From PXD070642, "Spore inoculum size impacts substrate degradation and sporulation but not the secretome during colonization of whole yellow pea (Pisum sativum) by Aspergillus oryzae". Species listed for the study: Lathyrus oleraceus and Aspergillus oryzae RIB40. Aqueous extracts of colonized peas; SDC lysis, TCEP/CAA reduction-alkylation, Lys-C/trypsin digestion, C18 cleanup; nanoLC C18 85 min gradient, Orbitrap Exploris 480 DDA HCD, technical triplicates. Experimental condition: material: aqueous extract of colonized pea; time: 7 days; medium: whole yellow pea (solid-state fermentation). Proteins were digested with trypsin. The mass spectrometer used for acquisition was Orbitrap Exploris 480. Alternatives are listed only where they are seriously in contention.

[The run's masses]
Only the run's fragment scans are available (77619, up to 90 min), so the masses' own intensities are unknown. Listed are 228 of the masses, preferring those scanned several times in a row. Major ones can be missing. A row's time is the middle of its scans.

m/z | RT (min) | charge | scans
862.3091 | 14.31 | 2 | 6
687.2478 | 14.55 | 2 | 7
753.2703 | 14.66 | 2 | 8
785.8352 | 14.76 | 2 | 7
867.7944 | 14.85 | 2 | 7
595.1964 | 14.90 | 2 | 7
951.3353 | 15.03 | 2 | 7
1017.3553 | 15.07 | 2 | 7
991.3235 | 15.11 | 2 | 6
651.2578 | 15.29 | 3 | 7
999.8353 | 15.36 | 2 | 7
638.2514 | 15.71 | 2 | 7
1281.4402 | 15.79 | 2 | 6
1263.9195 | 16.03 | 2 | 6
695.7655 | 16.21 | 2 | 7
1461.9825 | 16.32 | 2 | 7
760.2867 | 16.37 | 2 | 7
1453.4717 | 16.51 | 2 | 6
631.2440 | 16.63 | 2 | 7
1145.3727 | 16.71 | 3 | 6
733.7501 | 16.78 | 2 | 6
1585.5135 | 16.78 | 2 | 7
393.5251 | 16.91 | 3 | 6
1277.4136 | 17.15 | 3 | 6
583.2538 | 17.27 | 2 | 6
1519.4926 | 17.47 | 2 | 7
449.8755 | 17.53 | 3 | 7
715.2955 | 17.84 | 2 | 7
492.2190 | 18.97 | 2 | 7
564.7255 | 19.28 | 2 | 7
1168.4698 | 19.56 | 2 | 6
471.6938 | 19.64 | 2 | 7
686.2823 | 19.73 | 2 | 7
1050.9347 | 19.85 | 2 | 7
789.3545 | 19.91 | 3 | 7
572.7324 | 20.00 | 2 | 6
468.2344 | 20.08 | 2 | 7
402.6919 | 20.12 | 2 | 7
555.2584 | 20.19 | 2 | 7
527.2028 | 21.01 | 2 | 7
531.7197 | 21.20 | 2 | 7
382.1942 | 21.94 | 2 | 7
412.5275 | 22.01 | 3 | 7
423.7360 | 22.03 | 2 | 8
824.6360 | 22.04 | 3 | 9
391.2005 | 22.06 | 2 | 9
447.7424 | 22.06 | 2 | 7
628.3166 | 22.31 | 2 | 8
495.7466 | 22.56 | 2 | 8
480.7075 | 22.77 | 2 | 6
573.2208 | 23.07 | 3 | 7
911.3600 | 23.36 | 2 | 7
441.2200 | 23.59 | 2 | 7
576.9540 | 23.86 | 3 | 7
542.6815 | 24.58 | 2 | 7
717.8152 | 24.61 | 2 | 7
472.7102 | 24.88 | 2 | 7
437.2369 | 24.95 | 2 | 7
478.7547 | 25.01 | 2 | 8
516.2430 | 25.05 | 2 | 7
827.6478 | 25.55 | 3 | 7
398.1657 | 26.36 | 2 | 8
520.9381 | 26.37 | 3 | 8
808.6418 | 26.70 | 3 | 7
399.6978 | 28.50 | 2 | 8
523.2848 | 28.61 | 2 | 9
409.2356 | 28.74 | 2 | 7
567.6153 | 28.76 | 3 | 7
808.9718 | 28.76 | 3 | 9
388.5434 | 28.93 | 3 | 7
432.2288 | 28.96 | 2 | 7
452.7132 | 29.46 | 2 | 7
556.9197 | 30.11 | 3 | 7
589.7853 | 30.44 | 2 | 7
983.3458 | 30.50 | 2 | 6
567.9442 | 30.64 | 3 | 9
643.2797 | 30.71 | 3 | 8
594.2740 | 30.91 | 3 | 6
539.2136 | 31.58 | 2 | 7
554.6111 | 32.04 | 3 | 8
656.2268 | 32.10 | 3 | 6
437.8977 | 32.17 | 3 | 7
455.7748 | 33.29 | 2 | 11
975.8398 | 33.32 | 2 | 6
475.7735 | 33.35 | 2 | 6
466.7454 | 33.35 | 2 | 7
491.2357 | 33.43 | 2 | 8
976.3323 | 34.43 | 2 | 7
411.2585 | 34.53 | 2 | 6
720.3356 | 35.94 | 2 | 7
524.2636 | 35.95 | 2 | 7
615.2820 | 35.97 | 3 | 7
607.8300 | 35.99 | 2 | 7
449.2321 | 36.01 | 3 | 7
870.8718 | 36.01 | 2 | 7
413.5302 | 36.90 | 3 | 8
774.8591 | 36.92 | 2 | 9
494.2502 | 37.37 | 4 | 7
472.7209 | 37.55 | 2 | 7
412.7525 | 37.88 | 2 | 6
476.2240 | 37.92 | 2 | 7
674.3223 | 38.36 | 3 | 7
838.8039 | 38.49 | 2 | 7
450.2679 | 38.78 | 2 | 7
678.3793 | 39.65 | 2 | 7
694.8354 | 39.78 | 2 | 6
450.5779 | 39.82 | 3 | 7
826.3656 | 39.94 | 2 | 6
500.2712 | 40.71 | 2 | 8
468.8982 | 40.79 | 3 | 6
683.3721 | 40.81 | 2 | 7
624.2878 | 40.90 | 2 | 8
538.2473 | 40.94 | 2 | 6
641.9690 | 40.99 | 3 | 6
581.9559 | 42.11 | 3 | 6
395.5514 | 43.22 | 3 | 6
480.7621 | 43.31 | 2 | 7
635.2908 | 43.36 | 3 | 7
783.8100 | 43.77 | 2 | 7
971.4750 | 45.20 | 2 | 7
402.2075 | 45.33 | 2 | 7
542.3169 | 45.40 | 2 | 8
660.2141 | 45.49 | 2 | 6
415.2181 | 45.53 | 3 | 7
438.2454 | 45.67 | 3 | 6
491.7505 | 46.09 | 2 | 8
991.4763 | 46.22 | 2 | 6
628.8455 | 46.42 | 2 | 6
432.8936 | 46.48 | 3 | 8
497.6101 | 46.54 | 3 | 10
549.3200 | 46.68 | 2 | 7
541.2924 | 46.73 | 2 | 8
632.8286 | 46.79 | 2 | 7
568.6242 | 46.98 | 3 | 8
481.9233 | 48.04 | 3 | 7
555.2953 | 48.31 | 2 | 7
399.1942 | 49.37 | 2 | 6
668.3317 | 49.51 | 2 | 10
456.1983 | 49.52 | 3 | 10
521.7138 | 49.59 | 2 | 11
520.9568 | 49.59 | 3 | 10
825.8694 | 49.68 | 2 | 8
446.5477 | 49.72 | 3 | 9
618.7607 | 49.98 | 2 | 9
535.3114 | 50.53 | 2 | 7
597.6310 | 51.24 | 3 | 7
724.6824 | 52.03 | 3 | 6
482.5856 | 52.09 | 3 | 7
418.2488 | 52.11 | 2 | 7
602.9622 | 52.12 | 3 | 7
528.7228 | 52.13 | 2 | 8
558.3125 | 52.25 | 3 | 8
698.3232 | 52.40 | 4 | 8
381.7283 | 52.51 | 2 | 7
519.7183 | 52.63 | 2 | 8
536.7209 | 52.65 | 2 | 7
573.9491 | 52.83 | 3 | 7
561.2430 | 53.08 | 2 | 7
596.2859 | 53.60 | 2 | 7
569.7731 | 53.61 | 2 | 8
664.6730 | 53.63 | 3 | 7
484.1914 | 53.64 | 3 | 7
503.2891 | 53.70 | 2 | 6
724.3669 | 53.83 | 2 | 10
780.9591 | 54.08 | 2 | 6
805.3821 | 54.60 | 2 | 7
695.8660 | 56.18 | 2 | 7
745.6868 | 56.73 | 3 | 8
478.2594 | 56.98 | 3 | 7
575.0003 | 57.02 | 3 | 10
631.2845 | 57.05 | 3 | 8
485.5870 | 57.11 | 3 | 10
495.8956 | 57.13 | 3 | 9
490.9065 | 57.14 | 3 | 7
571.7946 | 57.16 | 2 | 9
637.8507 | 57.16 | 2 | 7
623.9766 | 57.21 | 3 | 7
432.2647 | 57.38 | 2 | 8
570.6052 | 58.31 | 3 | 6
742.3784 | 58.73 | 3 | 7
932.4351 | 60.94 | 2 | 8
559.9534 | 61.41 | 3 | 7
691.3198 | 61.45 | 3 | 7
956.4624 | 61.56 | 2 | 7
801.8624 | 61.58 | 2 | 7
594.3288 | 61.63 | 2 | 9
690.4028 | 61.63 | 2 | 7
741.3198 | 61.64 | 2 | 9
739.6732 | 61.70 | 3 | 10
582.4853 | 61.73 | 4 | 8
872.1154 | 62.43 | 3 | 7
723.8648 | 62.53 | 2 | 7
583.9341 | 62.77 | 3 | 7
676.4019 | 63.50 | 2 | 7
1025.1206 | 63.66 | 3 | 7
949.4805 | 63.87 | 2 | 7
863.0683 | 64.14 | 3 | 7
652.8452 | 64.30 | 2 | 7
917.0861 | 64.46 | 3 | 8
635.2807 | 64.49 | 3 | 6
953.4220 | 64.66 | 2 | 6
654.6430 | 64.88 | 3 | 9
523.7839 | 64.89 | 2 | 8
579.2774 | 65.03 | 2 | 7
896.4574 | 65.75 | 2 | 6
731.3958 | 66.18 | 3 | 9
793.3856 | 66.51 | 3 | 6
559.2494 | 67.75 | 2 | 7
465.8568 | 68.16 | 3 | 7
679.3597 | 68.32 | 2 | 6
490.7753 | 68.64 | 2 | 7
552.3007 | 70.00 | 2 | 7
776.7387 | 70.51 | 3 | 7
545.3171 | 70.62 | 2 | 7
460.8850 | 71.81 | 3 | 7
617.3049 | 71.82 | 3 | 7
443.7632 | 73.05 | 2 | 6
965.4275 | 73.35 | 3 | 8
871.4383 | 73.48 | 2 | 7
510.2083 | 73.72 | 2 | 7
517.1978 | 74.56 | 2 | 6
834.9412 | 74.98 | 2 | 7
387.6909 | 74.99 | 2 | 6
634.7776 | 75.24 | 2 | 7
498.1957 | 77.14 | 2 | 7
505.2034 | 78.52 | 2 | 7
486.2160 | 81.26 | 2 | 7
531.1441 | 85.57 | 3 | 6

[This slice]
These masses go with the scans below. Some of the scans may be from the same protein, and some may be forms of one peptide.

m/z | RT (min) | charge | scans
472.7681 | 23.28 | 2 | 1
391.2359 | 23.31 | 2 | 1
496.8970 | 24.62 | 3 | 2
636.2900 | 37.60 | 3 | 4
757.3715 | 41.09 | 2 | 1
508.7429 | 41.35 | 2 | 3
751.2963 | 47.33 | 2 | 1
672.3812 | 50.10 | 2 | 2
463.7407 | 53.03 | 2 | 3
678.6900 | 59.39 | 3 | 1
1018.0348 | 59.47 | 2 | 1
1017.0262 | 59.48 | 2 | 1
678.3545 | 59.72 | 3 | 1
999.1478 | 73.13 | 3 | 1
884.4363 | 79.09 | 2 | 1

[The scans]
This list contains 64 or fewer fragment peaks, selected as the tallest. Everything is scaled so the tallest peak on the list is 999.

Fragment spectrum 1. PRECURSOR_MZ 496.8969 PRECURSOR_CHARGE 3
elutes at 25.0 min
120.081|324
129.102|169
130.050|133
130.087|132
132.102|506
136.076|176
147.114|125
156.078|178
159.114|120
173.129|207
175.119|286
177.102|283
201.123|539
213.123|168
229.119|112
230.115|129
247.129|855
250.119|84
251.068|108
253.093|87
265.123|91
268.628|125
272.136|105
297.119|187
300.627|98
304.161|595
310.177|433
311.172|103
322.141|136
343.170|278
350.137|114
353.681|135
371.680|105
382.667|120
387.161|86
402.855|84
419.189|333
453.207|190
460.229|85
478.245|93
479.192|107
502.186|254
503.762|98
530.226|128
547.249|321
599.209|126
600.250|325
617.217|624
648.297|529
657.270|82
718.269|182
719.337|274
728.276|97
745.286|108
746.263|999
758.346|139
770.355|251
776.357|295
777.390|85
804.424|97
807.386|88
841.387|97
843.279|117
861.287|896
Marked peaks: {"a2": 173.129, "y1": 175.119, "b2": 201.123, "internal-GAT": 230.115, "y4-H2O++": 265.123, "b5++": 300.627, "y2": 304.161, "y3": 419.189, "b4": 453.207, "y4-NH3": 530.226, "y4": 547.249, "b5": 600.250, "y5": 648.297, "y6": 719.337, "y7-H2O": 758.346, "b7": 770.355, "y7": 776.357, "b8-CH4SO": 777.390, "b8": 841.387}
Proposed peptide: SLHDM(+15.99)LGATQDER
Confidence: near certain

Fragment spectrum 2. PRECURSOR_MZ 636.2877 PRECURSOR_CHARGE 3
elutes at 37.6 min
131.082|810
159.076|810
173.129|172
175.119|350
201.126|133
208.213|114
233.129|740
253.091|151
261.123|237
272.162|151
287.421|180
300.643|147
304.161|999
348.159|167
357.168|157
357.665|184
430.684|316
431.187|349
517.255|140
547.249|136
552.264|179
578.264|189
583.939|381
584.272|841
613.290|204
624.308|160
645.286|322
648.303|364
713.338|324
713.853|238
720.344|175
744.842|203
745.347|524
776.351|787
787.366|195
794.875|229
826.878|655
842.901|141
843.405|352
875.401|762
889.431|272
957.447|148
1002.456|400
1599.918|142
Against scan 1, the neutral mass is about 418.17 Da heavier. Recurring here: scan 1's y1, y2, y4, y5 and y7.
Marked peaks: {"a2": 131.082, "b2": 159.076, "y1": 175.119, "y2": 304.161, "y4": 547.249, "y5": 648.303, "b14++": 744.842, "y7": 776.351, "y8": 889.431}
Proposed peptide: GTPYSLHDM(+15.99)LGATQDER
Confidence: near certain

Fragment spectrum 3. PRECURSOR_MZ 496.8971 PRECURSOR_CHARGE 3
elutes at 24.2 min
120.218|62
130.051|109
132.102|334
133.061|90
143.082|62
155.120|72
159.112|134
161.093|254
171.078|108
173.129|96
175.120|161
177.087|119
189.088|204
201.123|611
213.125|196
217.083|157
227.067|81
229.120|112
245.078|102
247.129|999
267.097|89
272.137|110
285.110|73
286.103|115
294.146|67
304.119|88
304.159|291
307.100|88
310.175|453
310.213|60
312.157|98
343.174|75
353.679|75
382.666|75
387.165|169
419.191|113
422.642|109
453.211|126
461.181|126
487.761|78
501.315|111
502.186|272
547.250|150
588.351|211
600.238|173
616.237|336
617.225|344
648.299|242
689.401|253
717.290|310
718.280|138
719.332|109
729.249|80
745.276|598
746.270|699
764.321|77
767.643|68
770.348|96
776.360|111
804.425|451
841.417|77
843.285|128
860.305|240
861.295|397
Same precursor as scan 1. The peaks in common include that scan's b7, y1, y2, y3, y4, y5, y6 and y7.
Marked peaks: {"a2": 173.129, "y1": 175.120, "b2": 201.123, "y2": 304.159, "y3": 419.191, "b4": 453.211, "y4": 547.250, "b5": 600.238, "y5": 648.299, "y6": 719.332, "b7": 770.348, "y7": 776.360}
Proposed peptide: SLHDM(+15.99)LGATQDER
Confidence: near certain

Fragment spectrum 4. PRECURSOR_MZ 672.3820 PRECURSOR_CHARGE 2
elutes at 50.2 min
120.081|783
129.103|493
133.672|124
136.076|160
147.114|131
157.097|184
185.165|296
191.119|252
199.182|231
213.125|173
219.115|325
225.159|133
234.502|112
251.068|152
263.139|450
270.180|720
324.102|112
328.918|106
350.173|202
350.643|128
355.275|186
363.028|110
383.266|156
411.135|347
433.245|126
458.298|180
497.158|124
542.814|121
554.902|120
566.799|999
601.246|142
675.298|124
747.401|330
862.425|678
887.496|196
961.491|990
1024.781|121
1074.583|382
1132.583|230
Marked peaks: {"a2": 129.103, "y1": 147.114, "b2": 157.097, "b3": 270.180, "b4": 383.266, "y5": 433.245, "y8": 747.401, "y9": 862.425, "y10": 961.491, "y11": 1074.583}
Proposed peptide: GVLIVDTNVTGGAK
Confidence: near certain

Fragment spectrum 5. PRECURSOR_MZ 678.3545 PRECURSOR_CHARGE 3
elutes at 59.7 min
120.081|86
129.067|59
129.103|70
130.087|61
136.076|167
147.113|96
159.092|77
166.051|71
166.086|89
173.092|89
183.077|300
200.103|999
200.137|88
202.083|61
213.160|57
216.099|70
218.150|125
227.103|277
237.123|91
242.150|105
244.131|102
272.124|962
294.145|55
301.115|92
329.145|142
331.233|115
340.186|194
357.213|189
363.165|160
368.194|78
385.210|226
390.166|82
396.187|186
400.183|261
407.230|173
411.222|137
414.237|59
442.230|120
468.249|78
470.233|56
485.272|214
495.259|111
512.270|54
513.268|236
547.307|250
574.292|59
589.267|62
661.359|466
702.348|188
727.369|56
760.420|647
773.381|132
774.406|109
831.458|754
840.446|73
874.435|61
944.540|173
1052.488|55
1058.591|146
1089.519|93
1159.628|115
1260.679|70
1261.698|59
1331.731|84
Marked peaks: {"y1-H2O": 129.103, "y1-NH3": 130.087, "immonium Y": 136.076, "y1": 147.113, "internal-AT": 173.092, "b2-NH3": 183.077, "b2": 200.103, "internal-NS": 202.083, "internal-TN": 216.099, "y2": 218.150, "internal-PE": 227.103, "y3": 331.233, "internal-PEI": 340.186, "b3": 363.165, "internal-YPE": 390.166, "y8-H2O++": 407.230, "internal-PEIA": 411.222, "internal-PEIAT": 512.270, "y5": 547.307, "b5": 589.267, "y6": 661.359, "b6": 702.348, "y7": 760.420, "b7": 773.381, "y8": 831.458, "b8": 874.435, "y9": 944.540, "y10": 1058.591, "b10": 1089.519, "y11": 1159.628, "y12": 1260.679, "y13": 1331.731}
Proposed peptide: AQYPEIATTNLAVNSELAK
Confidence: near certain

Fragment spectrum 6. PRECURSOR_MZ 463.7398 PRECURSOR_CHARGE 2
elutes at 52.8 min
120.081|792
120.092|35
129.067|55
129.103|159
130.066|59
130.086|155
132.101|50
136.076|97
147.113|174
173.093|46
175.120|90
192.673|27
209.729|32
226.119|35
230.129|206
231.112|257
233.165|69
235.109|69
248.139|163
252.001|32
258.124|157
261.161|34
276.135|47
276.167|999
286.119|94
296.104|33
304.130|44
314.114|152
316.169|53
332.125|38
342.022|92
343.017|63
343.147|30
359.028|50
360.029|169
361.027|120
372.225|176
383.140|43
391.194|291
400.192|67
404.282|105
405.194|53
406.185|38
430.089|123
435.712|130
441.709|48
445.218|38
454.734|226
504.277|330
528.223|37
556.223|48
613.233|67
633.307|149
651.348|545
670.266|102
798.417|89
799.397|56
Marked peaks: {"immonium F": 120.081, "y1": 175.120, "internal-FL-CO": 233.165, "a2": 248.139, "b2-H2O": 258.124, "internal-FL": 261.161, "b2": 276.135, "y2": 276.167, "y3": 391.194, "b3-H2O": 405.194, "prec-H2O++": 454.734, "y4": 504.277, "b5-H2O": 633.307, "y5": 651.348, "y6": 798.417}
Proposed peptide: QFFLDTR
Confidence: near certain

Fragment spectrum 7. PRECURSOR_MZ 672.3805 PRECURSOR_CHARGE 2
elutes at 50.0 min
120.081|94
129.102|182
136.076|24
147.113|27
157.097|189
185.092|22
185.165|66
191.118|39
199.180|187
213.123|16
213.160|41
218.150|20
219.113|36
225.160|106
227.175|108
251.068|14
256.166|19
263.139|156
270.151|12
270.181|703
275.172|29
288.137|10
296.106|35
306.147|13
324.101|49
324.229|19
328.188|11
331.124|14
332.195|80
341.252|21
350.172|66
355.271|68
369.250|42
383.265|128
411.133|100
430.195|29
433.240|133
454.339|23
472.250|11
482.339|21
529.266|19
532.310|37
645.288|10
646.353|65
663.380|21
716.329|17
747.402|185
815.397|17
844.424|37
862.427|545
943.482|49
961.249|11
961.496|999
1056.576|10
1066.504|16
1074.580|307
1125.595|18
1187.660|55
The same precursor as scan 4 and at about the same time. Shared peaks include that scan's b3, b4, y1, y5, y8, y9, y10 and y11.
Marked peaks: {"a2": 129.102, "y1": 147.113, "b2": 157.097, "internal-VL-CO": 185.165, "internal-LI-CO": 199.180, "internal-VL": 213.160, "y2": 218.150, "internal-LI": 227.175, "b3": 270.181, "y3": 275.172, "internal-IVD": 328.188, "internal-DTN": 331.124, "y4": 332.195, "a4": 355.271, "b4": 383.265, "internal-VDTN": 430.195, "y5": 433.240, "a5": 454.339, "y10-H2O++": 472.250, "b5": 482.339, "y6": 532.310, "y7": 646.353, "prec-H2O++": 663.380, "y8": 747.402, "y9-H2O": 844.424, "y9": 862.427, "y10-H2O": 943.482, "y10": 961.496, "y11-H2O": 1056.576, "y11": 1074.580, "y12": 1187.660}
Proposed peptide: GVLIVDTNVTGGAK
Confidence: near certain

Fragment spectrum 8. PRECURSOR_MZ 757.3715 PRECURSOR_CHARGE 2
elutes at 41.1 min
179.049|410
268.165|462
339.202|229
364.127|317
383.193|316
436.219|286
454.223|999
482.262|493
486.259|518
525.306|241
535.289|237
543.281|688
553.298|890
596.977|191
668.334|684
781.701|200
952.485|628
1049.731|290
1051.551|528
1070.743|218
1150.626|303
Marked peaks: {"y1": 179.049, "internal-PVA": 268.165, "y3": 364.127, "internal-PVAD": 383.193, "b10": 952.485, "b11": 1051.551, "b12": 1150.626}
Proposed peptide: DGVRPVADAAVVNAC(+57.02)
Confidence: very likely

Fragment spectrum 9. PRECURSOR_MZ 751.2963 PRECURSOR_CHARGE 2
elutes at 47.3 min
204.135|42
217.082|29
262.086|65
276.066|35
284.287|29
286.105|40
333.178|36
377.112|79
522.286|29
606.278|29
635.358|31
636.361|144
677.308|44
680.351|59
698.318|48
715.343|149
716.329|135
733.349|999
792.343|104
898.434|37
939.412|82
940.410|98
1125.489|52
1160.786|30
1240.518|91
Marked peaks: {"y2": 204.135, "b2": 262.086, "y3": 333.178, "b3": 377.112, "y6": 677.308, "y7": 792.343, "y8": 939.412, "y9": 1125.489, "y10": 1240.518}
Proposed peptide: TC(+57.02)DWFDNTEEGK
Confidence: near certain

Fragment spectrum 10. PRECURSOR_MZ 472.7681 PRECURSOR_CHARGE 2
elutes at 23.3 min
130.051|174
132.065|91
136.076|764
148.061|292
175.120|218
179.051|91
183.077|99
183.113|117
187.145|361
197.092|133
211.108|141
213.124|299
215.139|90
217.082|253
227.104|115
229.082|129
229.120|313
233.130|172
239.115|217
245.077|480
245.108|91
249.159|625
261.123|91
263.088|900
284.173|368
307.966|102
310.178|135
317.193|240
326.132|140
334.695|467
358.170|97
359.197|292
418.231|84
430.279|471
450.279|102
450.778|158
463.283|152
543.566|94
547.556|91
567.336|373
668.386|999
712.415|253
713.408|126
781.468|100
Marked peaks: {"immonium Y": 136.076, "y1": 175.120, "internal-IT-CO": 187.145, "internal-IT": 215.139, "internal-TH": 239.115, "a2": 249.159, "y5++": 284.173, "y3": 317.193, "y6++": 334.695, "y4": 430.279, "y5": 567.336, "y6": 668.386, "y7": 781.468}
Proposed peptide: YITHIAAR
Confidence: very likely

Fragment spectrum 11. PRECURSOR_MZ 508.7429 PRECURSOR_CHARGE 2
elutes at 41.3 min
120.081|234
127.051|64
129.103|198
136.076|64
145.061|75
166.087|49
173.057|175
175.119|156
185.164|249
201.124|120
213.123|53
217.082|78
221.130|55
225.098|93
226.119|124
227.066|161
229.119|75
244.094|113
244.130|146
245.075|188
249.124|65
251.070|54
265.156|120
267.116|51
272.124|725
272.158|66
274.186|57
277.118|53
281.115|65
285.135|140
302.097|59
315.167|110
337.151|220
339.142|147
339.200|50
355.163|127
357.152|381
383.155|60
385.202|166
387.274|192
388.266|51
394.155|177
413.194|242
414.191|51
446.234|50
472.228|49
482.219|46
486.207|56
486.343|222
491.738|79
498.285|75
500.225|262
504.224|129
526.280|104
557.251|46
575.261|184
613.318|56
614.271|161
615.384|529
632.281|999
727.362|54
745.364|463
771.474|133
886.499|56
Marked peaks: {"immonium F": 120.081, "a2": 145.061, "b2": 173.057, "internal-HS": 225.098, "a3": 244.130, "b3": 272.124, "internal-FH": 285.135, "y4-H2O": 339.142, "y4": 357.152, "b4": 385.202, "internal-GAFH": 413.194, "y5-H2O": 486.207, "prec-NH3++": 500.225, "y5": 504.224, "y6-H2O": 557.251, "y6": 575.261, "y7-H2O": 614.271, "y7": 632.281, "y8-H2O": 727.362, "y8": 745.364}
Proposed peptide: GDVIGAFHSGG
Confidence: near certain

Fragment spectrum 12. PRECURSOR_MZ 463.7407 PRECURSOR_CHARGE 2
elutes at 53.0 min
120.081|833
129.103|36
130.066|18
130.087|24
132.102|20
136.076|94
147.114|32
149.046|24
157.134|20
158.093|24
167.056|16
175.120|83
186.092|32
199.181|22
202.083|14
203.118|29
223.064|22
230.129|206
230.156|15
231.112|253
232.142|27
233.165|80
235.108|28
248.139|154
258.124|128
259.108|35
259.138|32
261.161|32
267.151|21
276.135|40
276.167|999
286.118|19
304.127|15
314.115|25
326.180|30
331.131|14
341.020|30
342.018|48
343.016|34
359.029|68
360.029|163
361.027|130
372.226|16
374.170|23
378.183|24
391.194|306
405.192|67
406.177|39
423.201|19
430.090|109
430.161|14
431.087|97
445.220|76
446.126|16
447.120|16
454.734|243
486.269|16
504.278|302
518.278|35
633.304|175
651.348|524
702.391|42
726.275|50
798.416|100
Same precursor as scan 6 and at about the same time. Shared peaks include that scan's b2, y1, y2, y3, y4, y5 and y6.
Marked peaks: {"immonium F": 120.081, "y1-NH3": 158.093, "y1": 175.120, "internal-FL-CO": 233.165, "a2": 248.139, "b2-H2O": 258.124, "b2-NH3": 259.108, "y2-NH3": 259.138, "internal-FL": 261.161, "b2": 276.135, "y2": 276.167, "y5++": 326.180, "y3-NH3": 374.170, "y3": 391.194, "b3-H2O": 405.192, "b3-NH3": 406.177, "b3": 423.201, "prec-H2O++": 454.734, "y4-H2O": 486.269, "y4": 504.278, "b4-H2O": 518.278, "b5-H2O": 633.304, "y5": 651.348, "y6": 798.416}
Proposed peptide: QFFLDTR
Confidence: near certain

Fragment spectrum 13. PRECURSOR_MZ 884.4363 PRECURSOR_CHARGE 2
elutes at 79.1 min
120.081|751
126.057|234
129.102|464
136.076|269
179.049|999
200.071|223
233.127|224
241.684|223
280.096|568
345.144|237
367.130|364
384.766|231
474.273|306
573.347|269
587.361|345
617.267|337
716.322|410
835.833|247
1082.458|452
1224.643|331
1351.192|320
Marked peaks: {"immonium F": 120.081, "y1": 179.049, "y2": 280.096, "y3": 367.130, "b6": 587.361, "internal-PVGM(+15.99)SE": 617.267, "y10": 1082.458}
Proposed peptide: IGLVGFVPVGM(+15.99)SEVSTC(+57.02)
Confidence: very likely

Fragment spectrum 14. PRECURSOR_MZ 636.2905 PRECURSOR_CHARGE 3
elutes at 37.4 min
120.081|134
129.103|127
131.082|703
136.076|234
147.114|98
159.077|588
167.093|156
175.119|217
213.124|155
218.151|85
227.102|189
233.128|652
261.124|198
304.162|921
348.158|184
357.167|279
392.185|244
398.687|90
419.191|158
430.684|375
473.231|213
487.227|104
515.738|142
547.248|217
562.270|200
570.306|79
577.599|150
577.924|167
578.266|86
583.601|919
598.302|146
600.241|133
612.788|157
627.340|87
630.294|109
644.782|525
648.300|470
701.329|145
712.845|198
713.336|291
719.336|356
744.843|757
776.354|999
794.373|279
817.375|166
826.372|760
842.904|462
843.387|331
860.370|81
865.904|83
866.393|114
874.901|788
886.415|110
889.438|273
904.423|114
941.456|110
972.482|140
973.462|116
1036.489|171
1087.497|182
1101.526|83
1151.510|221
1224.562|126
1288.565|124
Same precursor as scan 2 and at about the same time. Recurring here: that scan's b2, b14++, y1, y2, y4, y5, y7 and y8.
Marked peaks: {"a2": 131.082, "immonium Y": 136.076, "b2": 159.077, "y1": 175.119, "internal-PY-CO": 233.128, "internal-PY": 261.124, "y2": 304.162, "internal-PYS": 348.158, "b4": 419.191, "y4": 547.248, "y15+++": 583.601, "internal-PYSLH": 598.302, "y11-CH4SO++": 612.788, "b12++": 630.294, "y11++": 644.782, "y5": 648.300, "y12++": 701.329, "y6": 719.336, "b14++": 744.843, "y7": 776.354, "y14-CH4SO++": 794.373, "y14-H2O++": 817.375, "y14++": 826.372, "y15-CH4SO++": 842.904, "y15-H2O++": 865.904, "y15-NH3++": 866.393, "y15++": 874.901, "y8": 889.438, "y9-CH4SO": 972.482, "y9": 1036.489, "y10-CH4SO": 1087.497, "y10": 1151.510, "y11-CH4SO": 1224.562, "y11": 1288.565}
Proposed peptide: GTPYSLHDM(+15.99)LGATQDER
Confidence: near certain

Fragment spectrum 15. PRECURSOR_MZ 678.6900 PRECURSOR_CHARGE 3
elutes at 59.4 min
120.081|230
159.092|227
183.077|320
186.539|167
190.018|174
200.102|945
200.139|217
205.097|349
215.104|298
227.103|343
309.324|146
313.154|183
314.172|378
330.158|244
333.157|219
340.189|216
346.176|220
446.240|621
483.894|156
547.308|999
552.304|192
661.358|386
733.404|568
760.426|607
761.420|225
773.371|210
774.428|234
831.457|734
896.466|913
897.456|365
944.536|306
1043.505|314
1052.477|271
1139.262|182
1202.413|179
Marked peaks: {"b2-NH3": 183.077, "b2": 200.102, "y2-H2O": 200.139, "internal-EIA": 314.172, "internal-PEI": 340.189, "y5": 547.308, "y6": 661.358, "y7": 760.426, "b7": 773.371, "y8": 831.457, "y9": 944.536}
Proposed peptide: AQYPEIATTNLAVNSELAK selected as M+1
Confidence: very likely

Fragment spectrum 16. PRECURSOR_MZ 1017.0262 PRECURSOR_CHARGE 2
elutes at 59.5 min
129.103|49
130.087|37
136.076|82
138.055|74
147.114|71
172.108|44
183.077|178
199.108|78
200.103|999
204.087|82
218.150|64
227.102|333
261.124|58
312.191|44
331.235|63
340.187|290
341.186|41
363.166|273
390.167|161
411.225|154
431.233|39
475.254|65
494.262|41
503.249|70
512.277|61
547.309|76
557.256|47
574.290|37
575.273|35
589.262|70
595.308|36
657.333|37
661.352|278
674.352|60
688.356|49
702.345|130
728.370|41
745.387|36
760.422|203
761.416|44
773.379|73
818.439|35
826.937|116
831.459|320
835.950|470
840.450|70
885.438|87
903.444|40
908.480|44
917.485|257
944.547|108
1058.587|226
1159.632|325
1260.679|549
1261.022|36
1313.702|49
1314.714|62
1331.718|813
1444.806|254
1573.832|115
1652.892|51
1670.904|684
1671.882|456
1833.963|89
Same neutral mass as scan 5, in a different charge state and at about the same time. Recurring here: scan 5's y6, y7, y8, y9, y10, y11, y12 and y13.
Marked peaks: {"y1-H2O": 129.103, "y1-NH3": 130.087, "immonium Y": 136.076, "y1": 147.114, "a2": 172.108, "b2-NH3": 183.077, "internal-PE-CO": 199.108, "b2": 200.103, "y2": 218.150, "internal-PE": 227.102, "internal-YP": 261.124, "y3": 331.235, "internal-PEI": 340.187, "b3": 363.166, "internal-YPE": 390.167, "internal-PEIA": 411.225, "internal-YPEI": 503.249, "y5": 547.309, "b5": 589.262, "y6": 661.352, "a6": 674.352, "b6": 702.345, "a7": 745.387, "y7": 760.422, "b7": 773.379, "y8": 831.459, "y16++": 835.950, "y17-H2O++": 908.480, "y17++": 917.485, "y9": 944.547, "y10": 1058.587, "y11": 1159.632, "y12": 1260.679, "y13-H2O": 1313.702, "y13-H2O isotope": 1314.714, "y13": 1331.718, "y14": 1444.806, "y15": 1573.832, "y16-H2O": 1652.892, "y16": 1670.904, "y17": 1833.963}
Proposed peptide: AQYPEIATTNLAVNSELAK
Confidence: near certain

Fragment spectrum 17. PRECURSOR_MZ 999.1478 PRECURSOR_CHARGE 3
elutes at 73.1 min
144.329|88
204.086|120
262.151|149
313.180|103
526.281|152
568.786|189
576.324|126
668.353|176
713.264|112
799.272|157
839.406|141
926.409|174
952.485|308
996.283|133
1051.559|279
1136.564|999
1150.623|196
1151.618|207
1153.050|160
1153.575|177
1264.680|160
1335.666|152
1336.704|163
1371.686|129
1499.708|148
Marked peaks: {"y2": 262.151, "b11++": 526.281, "y10++": 568.786, "b14++": 668.353, "y8": 926.409, "b10": 952.485, "b11": 1051.559, "y10": 1136.564, "b12": 1150.623, "b12 isotope": 1151.618, "b13": 1264.680, "y13": 1499.708}
Proposed peptide: DGVRPVADAAVVNAC(+57.02)ESFPLSFDTDVSR selected as M+1
Confidence: very likely

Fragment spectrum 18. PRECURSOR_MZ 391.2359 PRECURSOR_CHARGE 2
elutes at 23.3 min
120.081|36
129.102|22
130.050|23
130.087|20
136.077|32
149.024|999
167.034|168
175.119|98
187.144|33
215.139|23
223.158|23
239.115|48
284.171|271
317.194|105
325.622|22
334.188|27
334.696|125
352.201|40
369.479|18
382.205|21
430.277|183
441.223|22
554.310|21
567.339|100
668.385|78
Compared with scan 10, the neutral mass is about 163.06 Da lighter. Shared peaks include that scan's y1, y3, y4, y5, y5++, y6 and y6++.
Marked peaks: {"y1": 175.119, "a2": 187.144, "b2": 215.139, "internal-TH": 239.115, "y5++": 284.171, "y3": 317.194, "b3-H2O": 334.188, "y6++": 334.696, "b3": 352.201, "y4": 430.277, "y5": 567.339, "y6": 668.385}
Proposed peptide: ITHIAAR
Confidence: near certain

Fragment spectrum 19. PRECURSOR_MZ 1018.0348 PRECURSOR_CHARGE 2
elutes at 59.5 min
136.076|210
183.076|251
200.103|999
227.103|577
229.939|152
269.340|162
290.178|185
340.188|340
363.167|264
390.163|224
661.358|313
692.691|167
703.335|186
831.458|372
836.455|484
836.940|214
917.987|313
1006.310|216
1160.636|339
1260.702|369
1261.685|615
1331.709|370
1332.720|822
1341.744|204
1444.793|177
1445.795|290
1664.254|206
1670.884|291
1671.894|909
Marked peaks: {"immonium Y": 136.076, "b2-NH3": 183.076, "b2": 200.103, "internal-PE": 227.103, "internal-PEI": 340.188, "b3": 363.167, "y6": 661.358, "y8": 831.458, "y16++": 836.455, "y17++": 917.987, "y11": 1160.636, "y12": 1261.685, "y13": 1332.720, "y14": 1445.795, "y16": 1671.894}
Proposed peptide: AQYPEIATTN(+0.98)LAVNSELAK selected as M+1
Confidence: likely
Alternatives: AQYPEIATTNLAVNSELAK selected as M+2 - long shot
A deamidated peptide is hard to tell from a heavier isotope of the unmodified one.

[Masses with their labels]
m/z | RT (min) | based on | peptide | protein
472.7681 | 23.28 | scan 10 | YITHIAAR | DNA, SC102 (Q2UAM5)
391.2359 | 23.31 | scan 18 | ITHIAAR | DNA, SC102 (Q2UAM5)
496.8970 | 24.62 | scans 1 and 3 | SLHDM(+15.99)LGATQDER | DNA, SC102 (Q2UAM5)
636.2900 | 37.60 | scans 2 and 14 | GTPYSLHDM(+15.99)LGATQDER | DNA, SC102 (Q2UAM5)
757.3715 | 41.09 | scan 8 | DGVRPVADAAVVNAC(+57.02) | DNA, SC102 (Q2UAM5)
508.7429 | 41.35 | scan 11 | GDVIGAFHSGG | DNA, SC102 (Q2UAM5)
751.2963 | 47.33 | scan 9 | TC(+57.02)DWFDNTEEGK | DNA, SC102 (Q2UAM5)
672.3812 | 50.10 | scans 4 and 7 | GVLIVDTNVTGGAK | DNA, SC102 (Q2UAM5)
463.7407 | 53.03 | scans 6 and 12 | QFFLDTR | DNA, SC102 (Q2UAM5)
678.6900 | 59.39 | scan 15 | AQYPEIATTNLAVNSELAK selected as M+1 | DNA, SC102 (Q2UAM5)
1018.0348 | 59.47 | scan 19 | AQYPEIATTN(+0.98)LAVNSELAK selected as M+1 (uncertain) | DNA, SC102 (Q2UAM5)
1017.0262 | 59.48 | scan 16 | AQYPEIATTNLAVNSELAK | DNA, SC102 (Q2UAM5)
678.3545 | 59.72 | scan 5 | AQYPEIATTNLAVNSELAK | DNA, SC102 (Q2UAM5)
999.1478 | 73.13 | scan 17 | DGVRPVADAAVVNAC(+57.02)ESFPLSFDTDVSR selected as M+1 | DNA, SC102 (Q2UAM5)
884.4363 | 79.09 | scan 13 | IGLVGFVPVGM(+15.99)SEVSTC(+57.02) | DNA, SC102 (Q2UAM5)

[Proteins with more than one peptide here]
- Scans 1, 2, 3, 4, 5, 6, 7, 8, 9, 10, 11, 12, 13, 14, 15, 16, 17, 18 and 19: 12 peptides of DNA, SC102 (AO090102000327, Q2UAM5). These scans cover residues 158-164, 257-284, 292-308, 378-426, 431-441 and 462-480 of its 483 residues.